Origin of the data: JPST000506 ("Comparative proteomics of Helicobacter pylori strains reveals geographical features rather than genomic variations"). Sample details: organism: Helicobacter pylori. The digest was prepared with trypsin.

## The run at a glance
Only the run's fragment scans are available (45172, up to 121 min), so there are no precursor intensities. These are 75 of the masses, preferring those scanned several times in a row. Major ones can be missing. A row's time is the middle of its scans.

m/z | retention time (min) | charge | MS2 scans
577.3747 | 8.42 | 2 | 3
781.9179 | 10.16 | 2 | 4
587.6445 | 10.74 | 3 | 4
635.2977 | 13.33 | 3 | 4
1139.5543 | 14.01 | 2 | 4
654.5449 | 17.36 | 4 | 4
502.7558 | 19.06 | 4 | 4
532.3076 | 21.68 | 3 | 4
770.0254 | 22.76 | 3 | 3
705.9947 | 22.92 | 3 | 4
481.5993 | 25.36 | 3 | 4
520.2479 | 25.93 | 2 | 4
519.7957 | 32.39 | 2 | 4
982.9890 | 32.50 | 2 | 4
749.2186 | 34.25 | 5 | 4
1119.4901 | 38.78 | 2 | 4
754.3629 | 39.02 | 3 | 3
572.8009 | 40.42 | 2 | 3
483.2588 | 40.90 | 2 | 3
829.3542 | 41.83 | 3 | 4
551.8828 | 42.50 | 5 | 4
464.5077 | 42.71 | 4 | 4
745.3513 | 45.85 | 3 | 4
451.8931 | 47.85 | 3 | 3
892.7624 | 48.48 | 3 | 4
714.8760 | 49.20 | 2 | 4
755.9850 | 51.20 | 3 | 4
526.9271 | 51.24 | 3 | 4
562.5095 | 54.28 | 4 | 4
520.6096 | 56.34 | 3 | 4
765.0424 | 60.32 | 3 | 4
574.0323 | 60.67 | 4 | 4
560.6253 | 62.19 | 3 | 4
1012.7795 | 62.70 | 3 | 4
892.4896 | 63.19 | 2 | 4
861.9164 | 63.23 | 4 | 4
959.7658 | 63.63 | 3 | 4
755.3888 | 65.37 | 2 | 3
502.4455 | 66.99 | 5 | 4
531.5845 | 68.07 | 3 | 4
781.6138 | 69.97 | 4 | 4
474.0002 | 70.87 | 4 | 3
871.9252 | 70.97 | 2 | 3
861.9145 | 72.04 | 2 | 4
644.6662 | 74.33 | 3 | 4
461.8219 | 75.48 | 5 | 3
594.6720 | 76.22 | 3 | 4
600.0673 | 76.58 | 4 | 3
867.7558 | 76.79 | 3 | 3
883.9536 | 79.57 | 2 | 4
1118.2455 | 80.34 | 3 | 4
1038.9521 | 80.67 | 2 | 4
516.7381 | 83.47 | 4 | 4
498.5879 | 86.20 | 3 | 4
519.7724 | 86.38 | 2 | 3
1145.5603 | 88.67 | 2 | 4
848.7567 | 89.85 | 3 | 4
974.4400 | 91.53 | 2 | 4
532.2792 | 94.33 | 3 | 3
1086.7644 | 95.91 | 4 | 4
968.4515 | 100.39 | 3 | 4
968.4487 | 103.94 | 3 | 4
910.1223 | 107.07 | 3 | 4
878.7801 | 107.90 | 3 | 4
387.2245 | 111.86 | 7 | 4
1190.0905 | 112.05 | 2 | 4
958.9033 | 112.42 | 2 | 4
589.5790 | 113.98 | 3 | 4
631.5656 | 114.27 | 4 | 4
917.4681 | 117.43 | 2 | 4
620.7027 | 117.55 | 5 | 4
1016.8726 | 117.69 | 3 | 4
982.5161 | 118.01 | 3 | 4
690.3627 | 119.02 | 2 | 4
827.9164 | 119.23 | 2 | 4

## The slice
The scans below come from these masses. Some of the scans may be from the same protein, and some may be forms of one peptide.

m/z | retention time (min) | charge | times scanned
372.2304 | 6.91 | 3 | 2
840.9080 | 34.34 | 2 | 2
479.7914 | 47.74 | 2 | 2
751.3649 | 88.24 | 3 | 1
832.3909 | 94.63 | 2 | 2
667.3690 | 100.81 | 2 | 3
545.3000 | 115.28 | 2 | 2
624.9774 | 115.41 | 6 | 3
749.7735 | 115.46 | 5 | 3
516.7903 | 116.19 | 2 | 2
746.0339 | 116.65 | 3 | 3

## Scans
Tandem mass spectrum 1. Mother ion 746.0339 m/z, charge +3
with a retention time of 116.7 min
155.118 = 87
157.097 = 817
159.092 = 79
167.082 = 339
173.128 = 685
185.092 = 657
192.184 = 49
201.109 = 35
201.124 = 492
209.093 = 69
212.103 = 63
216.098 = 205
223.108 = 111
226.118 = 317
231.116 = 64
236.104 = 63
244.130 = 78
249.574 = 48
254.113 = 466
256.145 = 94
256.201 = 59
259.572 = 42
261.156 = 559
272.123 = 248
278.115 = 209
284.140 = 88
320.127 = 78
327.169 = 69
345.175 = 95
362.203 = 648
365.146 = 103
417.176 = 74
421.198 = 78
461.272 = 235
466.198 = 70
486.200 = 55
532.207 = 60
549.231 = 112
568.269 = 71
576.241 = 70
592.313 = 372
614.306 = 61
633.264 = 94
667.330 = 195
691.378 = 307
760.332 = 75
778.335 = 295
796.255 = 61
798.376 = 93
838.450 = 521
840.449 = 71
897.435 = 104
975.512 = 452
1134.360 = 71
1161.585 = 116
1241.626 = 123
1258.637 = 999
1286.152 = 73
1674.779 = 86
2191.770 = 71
Matched peaks: 261.156 = y2 +NK | 362.203 = y3 +T | 461.272 = y4 +V | 592.313 = y5 +M | 691.378 = y6 +V | 838.450 = y7 +F | 975.512 = y8 +H | 1161.585 = y9 +W | 1258.637 = y10 +P | 201.124 = b2 +LS | 244.130 = y2-NH3 | 345.175 = y3-NH3 | 1241.626 = y10-NH3 | 173.128 = a2 | 157.097 = int(SP-CO) | 167.082 = int(SP-H2O) | 185.092 = int(SP) | 216.098 = int(NT) | 226.118 = int(QP) | 231.116 = int(VM) | 254.113 = int(SPS-H2O) | 256.145 = int(PW-CO) | 272.123 = int(SPS) | 278.115 = int(YN) | 284.140 = int(PW) | 327.169 = int(TQP) | 365.146 = int(SYN) | 421.198 = int(PWH) | 549.231 = int(PSSYN) | 568.269 = int(PWHF) | 667.330 = int(PWHFV) | 798.376 = int(PWHFVM) | 159.092 = immonium W
Rank 1: LSPSSYNTQPWHFVMVTNK
Confidence: high, 99%
From: NAD(P)H-dependent oxidoreductase (BB413_06680, A0A2A6XFT8)

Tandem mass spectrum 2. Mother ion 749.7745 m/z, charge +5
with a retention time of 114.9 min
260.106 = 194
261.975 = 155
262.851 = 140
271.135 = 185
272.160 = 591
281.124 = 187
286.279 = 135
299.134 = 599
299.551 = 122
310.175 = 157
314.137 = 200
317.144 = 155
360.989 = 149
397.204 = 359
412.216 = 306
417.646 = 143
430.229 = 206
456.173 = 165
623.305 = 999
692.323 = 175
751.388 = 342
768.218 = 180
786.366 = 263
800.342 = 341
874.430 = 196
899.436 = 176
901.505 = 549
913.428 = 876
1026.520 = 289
Matched peaks: 310.175 = y2 +YK | 397.204 = y3 +S | 623.305 = y5 +PE | 786.366 = y6 +Y | 899.436 = y7 +L | 317.144 = b4 | 430.229 = b5 +L | 299.134 = b4-H2O | 412.216 = b5-H2O | 272.160 = int(SAL)
Rank 1: SASALMVVC[Carbamidomethyl]PLRPSELLPHNHYMQNLYPESYK
Confidence: low, 60%
From: a variant or close relative of NAD(P)H-dependent oxidoreductase (BB413_06680, A0A2A6XFT8), if the peptide is right

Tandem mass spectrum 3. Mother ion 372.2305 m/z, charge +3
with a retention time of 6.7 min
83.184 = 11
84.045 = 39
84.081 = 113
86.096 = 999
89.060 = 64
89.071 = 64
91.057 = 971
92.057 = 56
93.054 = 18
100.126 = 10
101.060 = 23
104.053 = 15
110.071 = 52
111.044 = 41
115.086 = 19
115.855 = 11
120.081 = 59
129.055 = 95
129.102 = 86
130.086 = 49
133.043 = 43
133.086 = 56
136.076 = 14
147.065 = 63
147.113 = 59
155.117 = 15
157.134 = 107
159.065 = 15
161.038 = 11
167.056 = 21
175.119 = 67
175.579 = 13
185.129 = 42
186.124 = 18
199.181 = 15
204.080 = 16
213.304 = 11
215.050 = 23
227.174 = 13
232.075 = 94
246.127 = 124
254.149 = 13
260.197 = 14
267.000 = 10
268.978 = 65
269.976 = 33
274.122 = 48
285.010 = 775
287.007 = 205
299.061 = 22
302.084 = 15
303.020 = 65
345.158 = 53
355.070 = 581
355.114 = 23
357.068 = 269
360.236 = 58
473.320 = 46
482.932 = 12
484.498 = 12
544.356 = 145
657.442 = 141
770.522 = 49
Matched peaks: 175.119 = y1 +R | 360.236 = y3 +GK | 473.320 = y4 +L | 544.356 = y5 +A | 657.442 = y6 +I | 770.522 = y7 +L | 185.129 = b2 +IA | 345.158 = b3 +C[Carbamidomethyl] | 157.134 = a2 | 84.081 = immonium K-NH3 | 86.096 = immonium L/I | 133.043 = immonium C(cam)
Rank 1: IAC[Carbamidomethyl]LIALGKR
Confidence: high, 99%
From: NAD(P)H-dependent oxidoreductase (BB413_06680, A0A2A6XFT8)

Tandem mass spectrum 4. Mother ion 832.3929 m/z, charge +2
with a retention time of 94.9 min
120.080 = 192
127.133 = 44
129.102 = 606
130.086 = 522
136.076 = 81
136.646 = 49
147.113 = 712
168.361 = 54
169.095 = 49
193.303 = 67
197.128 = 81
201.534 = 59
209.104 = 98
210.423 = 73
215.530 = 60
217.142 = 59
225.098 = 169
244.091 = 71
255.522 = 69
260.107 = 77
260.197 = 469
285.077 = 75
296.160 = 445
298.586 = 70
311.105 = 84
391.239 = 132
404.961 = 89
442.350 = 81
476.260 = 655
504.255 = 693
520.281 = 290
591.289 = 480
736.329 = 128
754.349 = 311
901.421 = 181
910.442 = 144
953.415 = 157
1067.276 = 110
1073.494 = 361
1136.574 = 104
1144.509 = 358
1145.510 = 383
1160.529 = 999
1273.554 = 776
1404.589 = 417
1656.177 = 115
Matched peaks: 147.113 = y1 +K | 260.197 = y2 +I | 391.239 = y3 +M | 520.281 = y4 +E | 910.442 = y7 +FNE | 1073.494 = y8 +Y | 1160.529 = y9 +S | 296.160 = b3 +[Gln->pyro-Glu]-QIA | 504.255 = b5 +AH | 591.289 = b6 +S | 754.349 = b7 +Y | 901.421 = b8 +F | 1144.509 = b10 +NE | 1273.554 = b11 +E | 1404.589 = b12 +M | 129.102 = y1-H2O | 130.086 = y1-NH3 | 736.329 = b7-H2O | 197.128 = a2 | 476.260 = a5 | 209.104 = int(AH) | 225.098 = int(HS) | 244.091 = int(NE) | 120.080 = immonium F | 136.076 = immonium Y | 1145.510 = b10 isotope
Rank 1: [Gln->pyro-Glu]-QIAAHSYFNEEMIK
Confidence: high, 99%
From: NAD(P)H-dependent oxidoreductase (BB413_06680, A0A2A6XFT8)

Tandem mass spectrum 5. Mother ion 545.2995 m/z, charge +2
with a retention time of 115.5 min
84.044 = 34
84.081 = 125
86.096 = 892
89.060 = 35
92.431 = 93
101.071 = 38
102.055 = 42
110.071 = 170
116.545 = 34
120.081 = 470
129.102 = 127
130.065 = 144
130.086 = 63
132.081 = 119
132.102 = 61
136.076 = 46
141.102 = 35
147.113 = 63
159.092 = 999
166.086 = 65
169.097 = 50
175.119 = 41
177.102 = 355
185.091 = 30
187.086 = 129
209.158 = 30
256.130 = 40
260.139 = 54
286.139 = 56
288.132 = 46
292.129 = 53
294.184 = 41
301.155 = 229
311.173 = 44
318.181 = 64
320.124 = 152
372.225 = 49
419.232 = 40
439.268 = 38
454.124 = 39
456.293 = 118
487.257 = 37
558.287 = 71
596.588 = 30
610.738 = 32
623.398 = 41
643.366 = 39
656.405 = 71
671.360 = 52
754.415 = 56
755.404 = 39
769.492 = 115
Matched peaks: 132.102 = y1 +L | 318.181 = y2 +W | 419.232 = y3 +T | 372.225 = b3 +[Carbamidomethyl]-SKV | 487.257 = b4 +D | 558.287 = b5 +A | 256.130 = b2-NH3 | 754.415 = b7-H2O | 755.404 = b7-NH3 | 260.139 = int(TW-CO) | 286.139 = int(VDA) | 288.132 = int(TW) | 84.081 = immonium K-NH3 | 86.096 = immonium L/I | 159.092 = immonium W
Rank 1: [Carbamidomethyl]-SKVDAITWL
Confidence: medium, 70%
Other contenders: SK[Carbamidomethyl]VDAITWL, very low, 5%
From: NAD(P)H-dependent oxidoreductase (BB413_06680, A0A2A6XFT8), if the peptide is right

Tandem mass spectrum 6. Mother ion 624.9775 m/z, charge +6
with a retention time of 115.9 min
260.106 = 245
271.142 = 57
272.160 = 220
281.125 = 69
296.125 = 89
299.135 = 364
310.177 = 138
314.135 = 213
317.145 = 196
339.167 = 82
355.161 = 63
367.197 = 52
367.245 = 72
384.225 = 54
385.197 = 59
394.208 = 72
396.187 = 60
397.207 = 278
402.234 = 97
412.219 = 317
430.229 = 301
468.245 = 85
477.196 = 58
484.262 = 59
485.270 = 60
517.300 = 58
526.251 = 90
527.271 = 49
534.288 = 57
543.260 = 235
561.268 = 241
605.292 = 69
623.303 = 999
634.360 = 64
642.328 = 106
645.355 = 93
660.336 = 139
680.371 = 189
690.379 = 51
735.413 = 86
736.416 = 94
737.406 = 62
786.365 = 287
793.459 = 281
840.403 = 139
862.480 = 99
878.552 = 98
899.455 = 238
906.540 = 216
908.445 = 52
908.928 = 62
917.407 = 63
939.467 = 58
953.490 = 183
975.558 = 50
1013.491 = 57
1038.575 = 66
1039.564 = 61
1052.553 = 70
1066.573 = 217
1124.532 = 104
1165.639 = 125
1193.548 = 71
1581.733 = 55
Matched peaks: 310.177 = y2 +YK | 397.207 = y3 +S | 526.251 = y4 +E | 623.303 = y5 +P | 786.365 = y6 +Y | 899.455 = y7 +L | 1013.491 = y8 +N | 317.145 = b4 | 430.229 = b5 +L | 561.268 = b6 +M | 660.336 = b7 +V | 605.292 = y5-H2O | 1124.532 = y9-NH3 | 299.135 = b4-H2O | 412.219 = b5-H2O | 543.260 = b6-H2O | 642.328 = b7-H2O | 402.234 = a5 | 260.106 = int(VC[Carbamidomethyl]) | 272.160 = int(SAL) | 296.125 = int(PSE-H2O) | 314.135 = int(PSE) | 367.245 = int(PLR) | 477.196 = int(YPES) | 680.371 = int(PLRPSE)
Rank 1: SASALMVVC[Carbamidomethyl]PLRPSELLPHNHYMQNLYPESYK
Confidence: fairly high, 90%
From: a variant or close relative of NAD(P)H-dependent oxidoreductase (BB413_06680, A0A2A6XFT8)

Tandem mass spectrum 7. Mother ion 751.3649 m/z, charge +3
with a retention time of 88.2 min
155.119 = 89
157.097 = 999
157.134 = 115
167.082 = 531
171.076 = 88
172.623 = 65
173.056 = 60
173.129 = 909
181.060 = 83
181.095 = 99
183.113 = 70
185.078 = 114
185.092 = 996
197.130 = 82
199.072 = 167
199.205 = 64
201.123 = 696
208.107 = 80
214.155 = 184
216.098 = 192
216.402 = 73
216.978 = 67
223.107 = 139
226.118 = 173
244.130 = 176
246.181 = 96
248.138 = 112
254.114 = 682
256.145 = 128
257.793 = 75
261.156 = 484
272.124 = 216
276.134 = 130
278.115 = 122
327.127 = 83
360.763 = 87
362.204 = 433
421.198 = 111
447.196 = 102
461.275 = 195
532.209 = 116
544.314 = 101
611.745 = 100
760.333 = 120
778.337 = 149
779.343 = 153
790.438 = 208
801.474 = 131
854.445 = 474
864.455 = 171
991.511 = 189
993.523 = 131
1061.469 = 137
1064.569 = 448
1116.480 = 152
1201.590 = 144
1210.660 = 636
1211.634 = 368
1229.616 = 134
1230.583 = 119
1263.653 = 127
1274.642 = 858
Relative to scan 1, this peptide measures about 15.99 Da heavier. Shared peaks include that scan's b2, y2, y3 and y4. Shifted by that mass: that scan's y7 to 854.445, y8 to 991.511, y10 to 1274.642.
Matched peaks: 261.156 = y2 +NK | 362.204 = y3 +T | 461.275 = y4 +V | 854.445 = y7 +FVM[Oxidation] | 991.511 = y8 +H | 1274.642 = y10 +PW | 201.123 = b2 +LS | 244.130 = y2-NH3 | 544.314 = y5-CH4SO | 183.113 = b2-H2O | 173.129 = a2 | 254.114 = int(SPS-H2O) | 272.124 = int(SPS) | 421.198 = int(PWH)
Rank 1: LSPSSYNTQPWHFVM[Oxidation]VTNK
Confidence: fairly high, 90%
From: NAD(P)H-dependent oxidoreductase (BB413_06680, A0A2A6XFT8)

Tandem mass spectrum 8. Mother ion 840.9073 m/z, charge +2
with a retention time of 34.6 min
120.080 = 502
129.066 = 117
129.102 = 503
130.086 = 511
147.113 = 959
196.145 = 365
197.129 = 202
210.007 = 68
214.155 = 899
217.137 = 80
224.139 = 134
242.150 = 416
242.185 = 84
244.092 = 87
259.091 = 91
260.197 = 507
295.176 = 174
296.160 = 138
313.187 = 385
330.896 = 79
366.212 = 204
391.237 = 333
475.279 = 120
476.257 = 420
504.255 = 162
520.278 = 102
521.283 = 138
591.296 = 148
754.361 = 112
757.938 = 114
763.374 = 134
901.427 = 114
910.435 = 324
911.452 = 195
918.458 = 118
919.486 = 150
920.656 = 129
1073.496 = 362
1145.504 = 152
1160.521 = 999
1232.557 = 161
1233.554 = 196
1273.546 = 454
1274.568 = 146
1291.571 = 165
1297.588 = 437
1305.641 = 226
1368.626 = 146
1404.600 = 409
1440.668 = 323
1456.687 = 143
Against scan 4, the neutral mass is about 17.03 Da heavier. Shared peaks include that scan's y1, y2, y3, y4, y7, y8 and y9. Moved by the same mass: scan 4's b3 to 313.187, b5 to 521.283.
Matched peaks: 147.113 = y1 +K | 260.197 = y2 +I | 391.237 = y3 +M | 520.278 = y4 +E | 910.435 = y7 +FNE | 1073.496 = y8 +Y | 1160.521 = y9 +S | 1297.588 = y10 +H | 1368.626 = y11 +A | 242.150 = b2 +QI | 313.187 = b3 +A | 521.283 = b5 +AH | 129.102 = y1-H2O | 130.086 = y1-NH3 | 242.185 = y2-H2O | 224.139 = b2-H2O | 295.176 = b3-H2O | 296.160 = b3-NH3 | 366.212 = b4-H2O | 504.255 = b5-NH3 | 901.427 = b8-NH3 | 1273.546 = b11-NH3 | 1404.600 = b12-NH3 | 214.155 = a2 | 244.092 = int(NE) | 259.091 = int(EE) | 120.080 = immonium F
Rank 1: QIAAHSYFNEEMIK
Confidence: high, 99%
From: NAD(P)H-dependent oxidoreductase (BB413_06680, A0A2A6XFT8)

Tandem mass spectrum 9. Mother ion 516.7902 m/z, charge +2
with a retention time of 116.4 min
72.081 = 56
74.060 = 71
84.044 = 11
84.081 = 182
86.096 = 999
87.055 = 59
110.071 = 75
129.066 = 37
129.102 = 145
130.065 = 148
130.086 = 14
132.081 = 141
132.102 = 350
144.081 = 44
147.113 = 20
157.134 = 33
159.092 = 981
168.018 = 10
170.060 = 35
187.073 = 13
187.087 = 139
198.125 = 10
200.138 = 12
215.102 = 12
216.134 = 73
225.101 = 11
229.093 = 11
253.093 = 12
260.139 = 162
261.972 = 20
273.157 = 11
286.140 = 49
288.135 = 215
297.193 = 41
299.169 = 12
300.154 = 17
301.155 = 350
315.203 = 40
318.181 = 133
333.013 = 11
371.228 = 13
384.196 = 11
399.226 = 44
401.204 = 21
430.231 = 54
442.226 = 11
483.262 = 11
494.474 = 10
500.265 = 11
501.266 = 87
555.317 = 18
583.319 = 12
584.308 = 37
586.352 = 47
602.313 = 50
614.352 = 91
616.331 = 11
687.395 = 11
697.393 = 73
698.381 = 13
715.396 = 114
Matched peaks: 132.102 = y1 +L | 318.181 = y2 +W | 216.134 = b2 +SK | 315.203 = b3 +V | 430.231 = b4 +D | 501.266 = b5 +A | 614.352 = b6 +I | 715.396 = b7 +T | 198.125 = b2-H2O | 297.193 = b3-H2O | 483.262 = b5-H2O | 299.169 = b6-NH3^2 | 697.393 = b7-H2O | 698.381 = b7-NH3 | 586.352 = a6 | 187.073 = int(DA) | 215.102 = int(VD) | 260.139 = int(TW-CO) | 286.140 = int(VDA) | 288.135 = int(TW) | 300.154 = int(DAI) | 399.226 = int(VDAI) | 401.204 = int(DAIT) | 72.081 = immonium V | 74.060 = immonium T | 84.081 = immonium K-NH3 | 86.096 = immonium L/I | 159.092 = immonium W
Rank 1: SKVDAITWL
Confidence: high, 99%
From: NAD(P)H-dependent oxidoreductase (BB413_06680, A0A2A6XFT8)

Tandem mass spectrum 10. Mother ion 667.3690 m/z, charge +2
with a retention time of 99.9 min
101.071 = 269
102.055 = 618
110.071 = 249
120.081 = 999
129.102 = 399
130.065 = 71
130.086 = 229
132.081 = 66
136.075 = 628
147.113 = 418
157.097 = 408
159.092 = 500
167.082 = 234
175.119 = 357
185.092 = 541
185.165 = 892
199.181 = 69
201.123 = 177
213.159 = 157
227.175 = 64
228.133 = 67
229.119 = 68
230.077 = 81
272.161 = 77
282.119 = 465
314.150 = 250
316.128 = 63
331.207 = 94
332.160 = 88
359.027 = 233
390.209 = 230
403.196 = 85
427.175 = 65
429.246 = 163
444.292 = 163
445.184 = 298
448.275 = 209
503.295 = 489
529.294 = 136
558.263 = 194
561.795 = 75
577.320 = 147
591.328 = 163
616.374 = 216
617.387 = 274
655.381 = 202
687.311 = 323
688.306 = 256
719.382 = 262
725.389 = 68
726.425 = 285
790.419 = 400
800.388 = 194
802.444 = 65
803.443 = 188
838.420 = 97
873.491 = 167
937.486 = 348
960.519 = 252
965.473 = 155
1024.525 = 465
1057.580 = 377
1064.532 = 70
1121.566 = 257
Matched peaks: 175.119 = y1 +R | 331.207 = y3 +GV | 444.292 = y4 +L | 591.328 = y5 +M[Oxidation] | 719.382 = y6 +Q | 790.419 = y7 +A | 937.486 = y8 +F | 1024.525 = y9 +S | 1121.566 = y10 +P | 213.159 = b2 +VI | 655.381 = y6-CH4SO | 726.425 = y7-CH4SO | 873.491 = y8-CH4SO | 960.519 = y9-CH4SO | 1057.580 = y10-CH4SO | 725.389 = b7-H2O | 185.165 = a2 | 314.150 = int(PSF-H2O) | 332.160 = int(PSF) | 403.196 = int(PSFA) | 101.071 = immonium Q | 120.081 = immonium F
Rank 1: VIPSFAQM[Oxidation]LGVR
Confidence: high, 98%
From: NAD(P)H-dependent oxidoreductase (BB413_06680, A0A2A6XFT8)

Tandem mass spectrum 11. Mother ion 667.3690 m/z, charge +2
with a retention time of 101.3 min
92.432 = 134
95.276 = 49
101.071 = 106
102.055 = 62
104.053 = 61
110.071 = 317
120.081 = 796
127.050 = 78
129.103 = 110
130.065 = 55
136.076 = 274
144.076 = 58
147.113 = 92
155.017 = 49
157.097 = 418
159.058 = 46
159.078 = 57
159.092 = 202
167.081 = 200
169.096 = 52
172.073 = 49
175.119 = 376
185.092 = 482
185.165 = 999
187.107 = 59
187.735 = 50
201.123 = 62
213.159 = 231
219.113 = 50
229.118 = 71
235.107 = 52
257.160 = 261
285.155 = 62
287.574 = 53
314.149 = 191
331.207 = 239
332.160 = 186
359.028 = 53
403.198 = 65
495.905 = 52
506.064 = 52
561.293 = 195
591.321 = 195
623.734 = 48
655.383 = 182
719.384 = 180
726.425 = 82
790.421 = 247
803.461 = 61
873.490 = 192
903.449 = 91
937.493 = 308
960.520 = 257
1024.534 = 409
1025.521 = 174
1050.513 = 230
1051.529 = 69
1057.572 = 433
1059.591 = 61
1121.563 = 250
Same precursor as scan 10. The peaks in common include scan 10's y1, y3, y5, y6, y7, y8, y9 and y10.
Matched peaks: 175.119 = y1 +R | 331.207 = y3 +GV | 591.321 = y5 +M[Oxidation]L | 719.384 = y6 +Q | 790.421 = y7 +A | 937.493 = y8 +F | 1024.534 = y9 +S | 1121.563 = y10 +P | 561.293 = y10^2 | 213.159 = b2 +VI | 257.160 = y2-NH3 | 655.383 = y6-CH4SO | 726.425 = y7-CH4SO | 873.490 = y8-CH4SO | 960.520 = y9-CH4SO | 1057.572 = y10-CH4SO | 185.165 = a2 | 129.103 = int(GV-CO) | 157.097 = int(GV) | 167.081 = int(PS-H2O) | 185.092 = int(PS) | 219.113 = int(FA) | 235.107 = int(SF) | 314.149 = int(PSF-H2O) | 332.160 = int(PSF) | 403.198 = int(PSFA) | 101.071 = immonium Q | 104.053 = immonium M | 120.081 = immonium F
Rank 1: VIPSFAQM[Oxidation]LGVR
Confidence: high, 98%
From: NAD(P)H-dependent oxidoreductase (BB413_06680, A0A2A6XFT8)

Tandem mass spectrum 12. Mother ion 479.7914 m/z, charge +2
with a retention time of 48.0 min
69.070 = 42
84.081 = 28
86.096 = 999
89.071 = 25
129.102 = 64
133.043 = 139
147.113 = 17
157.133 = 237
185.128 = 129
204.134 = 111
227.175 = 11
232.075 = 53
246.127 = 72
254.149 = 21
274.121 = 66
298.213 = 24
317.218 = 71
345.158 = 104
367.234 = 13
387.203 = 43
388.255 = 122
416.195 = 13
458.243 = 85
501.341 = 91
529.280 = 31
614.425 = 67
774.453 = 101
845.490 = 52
Relative to scan 3, this peptide measures about 156.10 Da lighter. Recurring here: scan 3's b2 and b3. Shifted by that mass: that scan's y3 to 204.134 (y2 here), y4 to 317.218 (y3 here), y5 to 388.255 (y4 here), y6 to 501.341 (y5 here), y7 to 614.425 (y6 here).
Matched peaks: 147.113 = y1 +K | 204.134 = y2 +G | 317.218 = y3 +L | 388.255 = y4 +A | 501.341 = y5 +I | 614.425 = y6 +L | 774.453 = y7 +C[Carbamidomethyl] | 845.490 = y8 +A | 185.128 = b2 +IA | 345.158 = b3 +C[Carbamidomethyl] | 458.243 = b4 +L | 129.102 = y1-H2O | 157.133 = a2 | 227.175 = int(LI) | 232.075 = int(AC[Carbamidomethyl]) | 246.127 = int(C[Carbamidomethyl]L-CO) | 274.121 = int(C[Carbamidomethyl]L) | 298.213 = int(LIA) | 387.203 = int(C[Carbamidomethyl]LI) | 84.081 = immonium K-NH3 | 86.096 = immonium L/I | 133.043 = immonium C(cam)
Rank 1: IAC[Carbamidomethyl]LIALGK
Confidence: high, 99%
From: NAD(P)H-dependent oxidoreductase (BB413_06680, A0A2A6XFT8)

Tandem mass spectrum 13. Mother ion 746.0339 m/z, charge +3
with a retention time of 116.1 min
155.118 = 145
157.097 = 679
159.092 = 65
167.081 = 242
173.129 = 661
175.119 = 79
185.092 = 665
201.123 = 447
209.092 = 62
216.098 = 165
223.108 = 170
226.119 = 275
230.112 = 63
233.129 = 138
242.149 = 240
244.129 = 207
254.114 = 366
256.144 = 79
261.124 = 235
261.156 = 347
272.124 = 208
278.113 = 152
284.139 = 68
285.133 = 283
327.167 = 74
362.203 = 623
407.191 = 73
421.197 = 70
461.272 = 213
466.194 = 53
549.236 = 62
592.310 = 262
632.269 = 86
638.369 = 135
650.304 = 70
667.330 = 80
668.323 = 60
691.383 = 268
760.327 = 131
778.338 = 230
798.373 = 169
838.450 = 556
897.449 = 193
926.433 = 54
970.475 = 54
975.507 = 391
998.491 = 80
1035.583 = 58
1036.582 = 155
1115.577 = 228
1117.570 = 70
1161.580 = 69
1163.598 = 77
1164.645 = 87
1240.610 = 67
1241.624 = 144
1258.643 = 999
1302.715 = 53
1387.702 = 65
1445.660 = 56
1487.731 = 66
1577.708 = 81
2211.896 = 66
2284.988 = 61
Same precursor as scan 1. Shared peaks include scan 1's y3, y4, y5, y6, y7, y8, y9 and y10.
Matched peaks: 261.156 = y2 +NK | 362.203 = y3 +T | 461.272 = y4 +V | 592.310 = y5 +M | 691.383 = y6 +V | 838.450 = y7 +F | 975.507 = y8 +H | 1161.580 = y9 +W | 1258.643 = y10 +P | 1487.731 = y12 +TQ | 926.433 = y15^2 +SYN | 201.123 = b2 +LS | 244.129 = y2-NH3 | 1240.610 = y10-H2O | 1241.624 = y10-NH3 | 173.129 = a2 | 157.097 = int(SP-CO) | 167.081 = int(SP-H2O) | 185.092 = int(SP) | 216.098 = int(NT) | 226.119 = int(QP) | 230.112 = int(TQ) | 254.114 = int(SPS-H2O) | 256.144 = int(PW-CO) | 272.124 = int(SPS) | 278.113 = int(YN) | 284.139 = int(PW) | 285.133 = int(HF) | 327.167 = int(TQP) | 421.197 = int(PWH) | 466.194 = int(SYNT) | 667.330 = int(PWHFV) | 798.373 = int(PWHFVM) | 159.092 = immonium W
Rank 1: LSPSSYNTQPWHFVMVTNK
Confidence: high, 99%
From: NAD(P)H-dependent oxidoreductase (BB413_06680, A0A2A6XFT8)

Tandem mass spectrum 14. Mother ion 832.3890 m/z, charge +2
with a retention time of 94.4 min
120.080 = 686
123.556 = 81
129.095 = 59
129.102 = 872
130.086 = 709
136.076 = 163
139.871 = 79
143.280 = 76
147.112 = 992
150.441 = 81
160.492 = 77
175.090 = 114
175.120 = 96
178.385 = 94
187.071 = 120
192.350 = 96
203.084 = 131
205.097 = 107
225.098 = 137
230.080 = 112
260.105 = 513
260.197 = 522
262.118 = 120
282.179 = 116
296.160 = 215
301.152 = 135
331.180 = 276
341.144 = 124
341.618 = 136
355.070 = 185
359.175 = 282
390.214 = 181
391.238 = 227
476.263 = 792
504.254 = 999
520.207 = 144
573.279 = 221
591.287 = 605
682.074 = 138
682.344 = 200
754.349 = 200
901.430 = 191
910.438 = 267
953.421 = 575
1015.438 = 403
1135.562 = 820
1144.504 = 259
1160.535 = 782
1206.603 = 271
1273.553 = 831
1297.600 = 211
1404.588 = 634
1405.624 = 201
Same precursor as scan 4. Recurring here: that scan's b10, b11, b12, y1, y2, y3, y7 and y9.
Matched peaks: 147.112 = y1 +K | 260.197 = y2 +I | 391.238 = y3 +M | 910.438 = y7 | 1160.535 = y9 +SY | 1297.600 = y10 +H | 296.160 = b3 +[Gln->pyro-Glu]-QIA | 504.254 = b5 +AH | 591.287 = b6 +S | 754.349 = b7 +Y | 901.430 = b8 +F | 1144.504 = b10 +NE | 1273.553 = b11 +E | 1404.588 = b12 +M | 129.102 = y1-H2O | 130.086 = y1-NH3 | 573.279 = b6-H2O | 476.263 = a5 | 225.098 = int(HS) | 262.118 = int(FN) | 520.207 = int(FNEE) | 120.080 = immonium F | 136.076 = immonium Y
Rank 1: [Gln->pyro-Glu]-QIAAHSYFNEEMIK
Confidence: fairly high, 90%
From: NAD(P)H-dependent oxidoreductase (BB413_06680, A0A2A6XFT8)

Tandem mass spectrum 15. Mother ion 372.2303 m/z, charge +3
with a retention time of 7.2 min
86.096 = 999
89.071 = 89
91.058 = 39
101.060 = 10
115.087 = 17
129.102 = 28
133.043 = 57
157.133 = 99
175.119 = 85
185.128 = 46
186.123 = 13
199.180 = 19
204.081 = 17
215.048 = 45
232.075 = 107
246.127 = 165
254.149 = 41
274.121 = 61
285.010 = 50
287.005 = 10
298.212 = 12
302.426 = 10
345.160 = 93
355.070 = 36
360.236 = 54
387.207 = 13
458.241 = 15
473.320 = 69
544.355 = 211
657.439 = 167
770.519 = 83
The same precursor as scan 3. The peaks in common include scan 3's b2, b3, y1, y3, y4, y5, y6 and y7.
Matched peaks: 175.119 = y1 +R | 360.236 = y3 +GK | 473.320 = y4 +L | 544.355 = y5 +A | 657.439 = y6 +I | 770.519 = y7 +L | 185.128 = b2 +IA | 345.160 = b3 +C[Carbamidomethyl] | 458.241 = b4 +L | 157.133 = a2 | 186.123 = int(GK) | 204.081 = int(AC[Carbamidomethyl]-CO) | 232.075 = int(AC[Carbamidomethyl]) | 246.127 = int(C[Carbamidomethyl]L-CO) | 274.121 = int(C[Carbamidomethyl]L) | 298.212 = int(LIA) | 387.207 = int(C[Carbamidomethyl]LI) | 86.096 = immonium L/I | 133.043 = immonium C(cam)
Rank 1: IAC[Carbamidomethyl]LIALGKR
Confidence: high, 99%
From: NAD(P)H-dependent oxidoreductase (BB413_06680, A0A2A6XFT8)

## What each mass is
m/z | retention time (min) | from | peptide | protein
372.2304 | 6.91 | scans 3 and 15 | IAC[Carbamidomethyl]LIALGKR | NAD(P)H-dependent oxidoreductase (A0A2A6XFT8)
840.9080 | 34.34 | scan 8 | QIAAHSYFNEEMIK | NAD(P)H-dependent oxidoreductase (A0A2A6XFT8)
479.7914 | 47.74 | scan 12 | IAC[Carbamidomethyl]LIALGK | NAD(P)H-dependent oxidoreductase (A0A2A6XFT8)
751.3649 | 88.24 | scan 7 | LSPSSYNTQPWHFVM[Oxidation]VTNK | NAD(P)H-dependent oxidoreductase (A0A2A6XFT8)
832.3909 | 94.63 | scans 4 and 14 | [Gln->pyro-Glu]-QIAAHSYFNEEMIK | NAD(P)H-dependent oxidoreductase (A0A2A6XFT8)
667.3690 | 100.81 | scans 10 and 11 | VIPSFAQM[Oxidation]LGVR | NAD(P)H-dependent oxidoreductase (A0A2A6XFT8)
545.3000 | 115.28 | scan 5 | [Carbamidomethyl]-SKVDAITWL (uncertain) | NAD(P)H-dependent oxidoreductase (A0A2A6XFT8), if the peptide is right
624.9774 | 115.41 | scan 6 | SASALMVVC[Carbamidomethyl]PLRPSELLPHNHYMQNLYPESYK | a variant or close relative of NAD(P)H-dependent oxidoreductase (A0A2A6XFT8)
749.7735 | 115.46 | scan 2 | SASALMVVC[Carbamidomethyl]PLRPSELLPHNHYMQNLYPESYK (uncertain) | a variant or close relative of NAD(P)H-dependent oxidoreductase (A0A2A6XFT8), if the peptide is right
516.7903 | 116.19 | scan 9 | SKVDAITWL | NAD(P)H-dependent oxidoreductase (A0A2A6XFT8)
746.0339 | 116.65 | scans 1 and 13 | LSPSSYNTQPWHFVMVTNK | NAD(P)H-dependent oxidoreductase (A0A2A6XFT8)

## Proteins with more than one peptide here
- Scans 1, 3, 4, 6, 7, 8, 9, 10, 11, 12, 13, 14 and 15: 7 peptides of NAD(P)H-dependent oxidoreductase (BB413_06680, A0A2A6XFT8) or of its close relatives. Scans 2 and 5 may belong here too.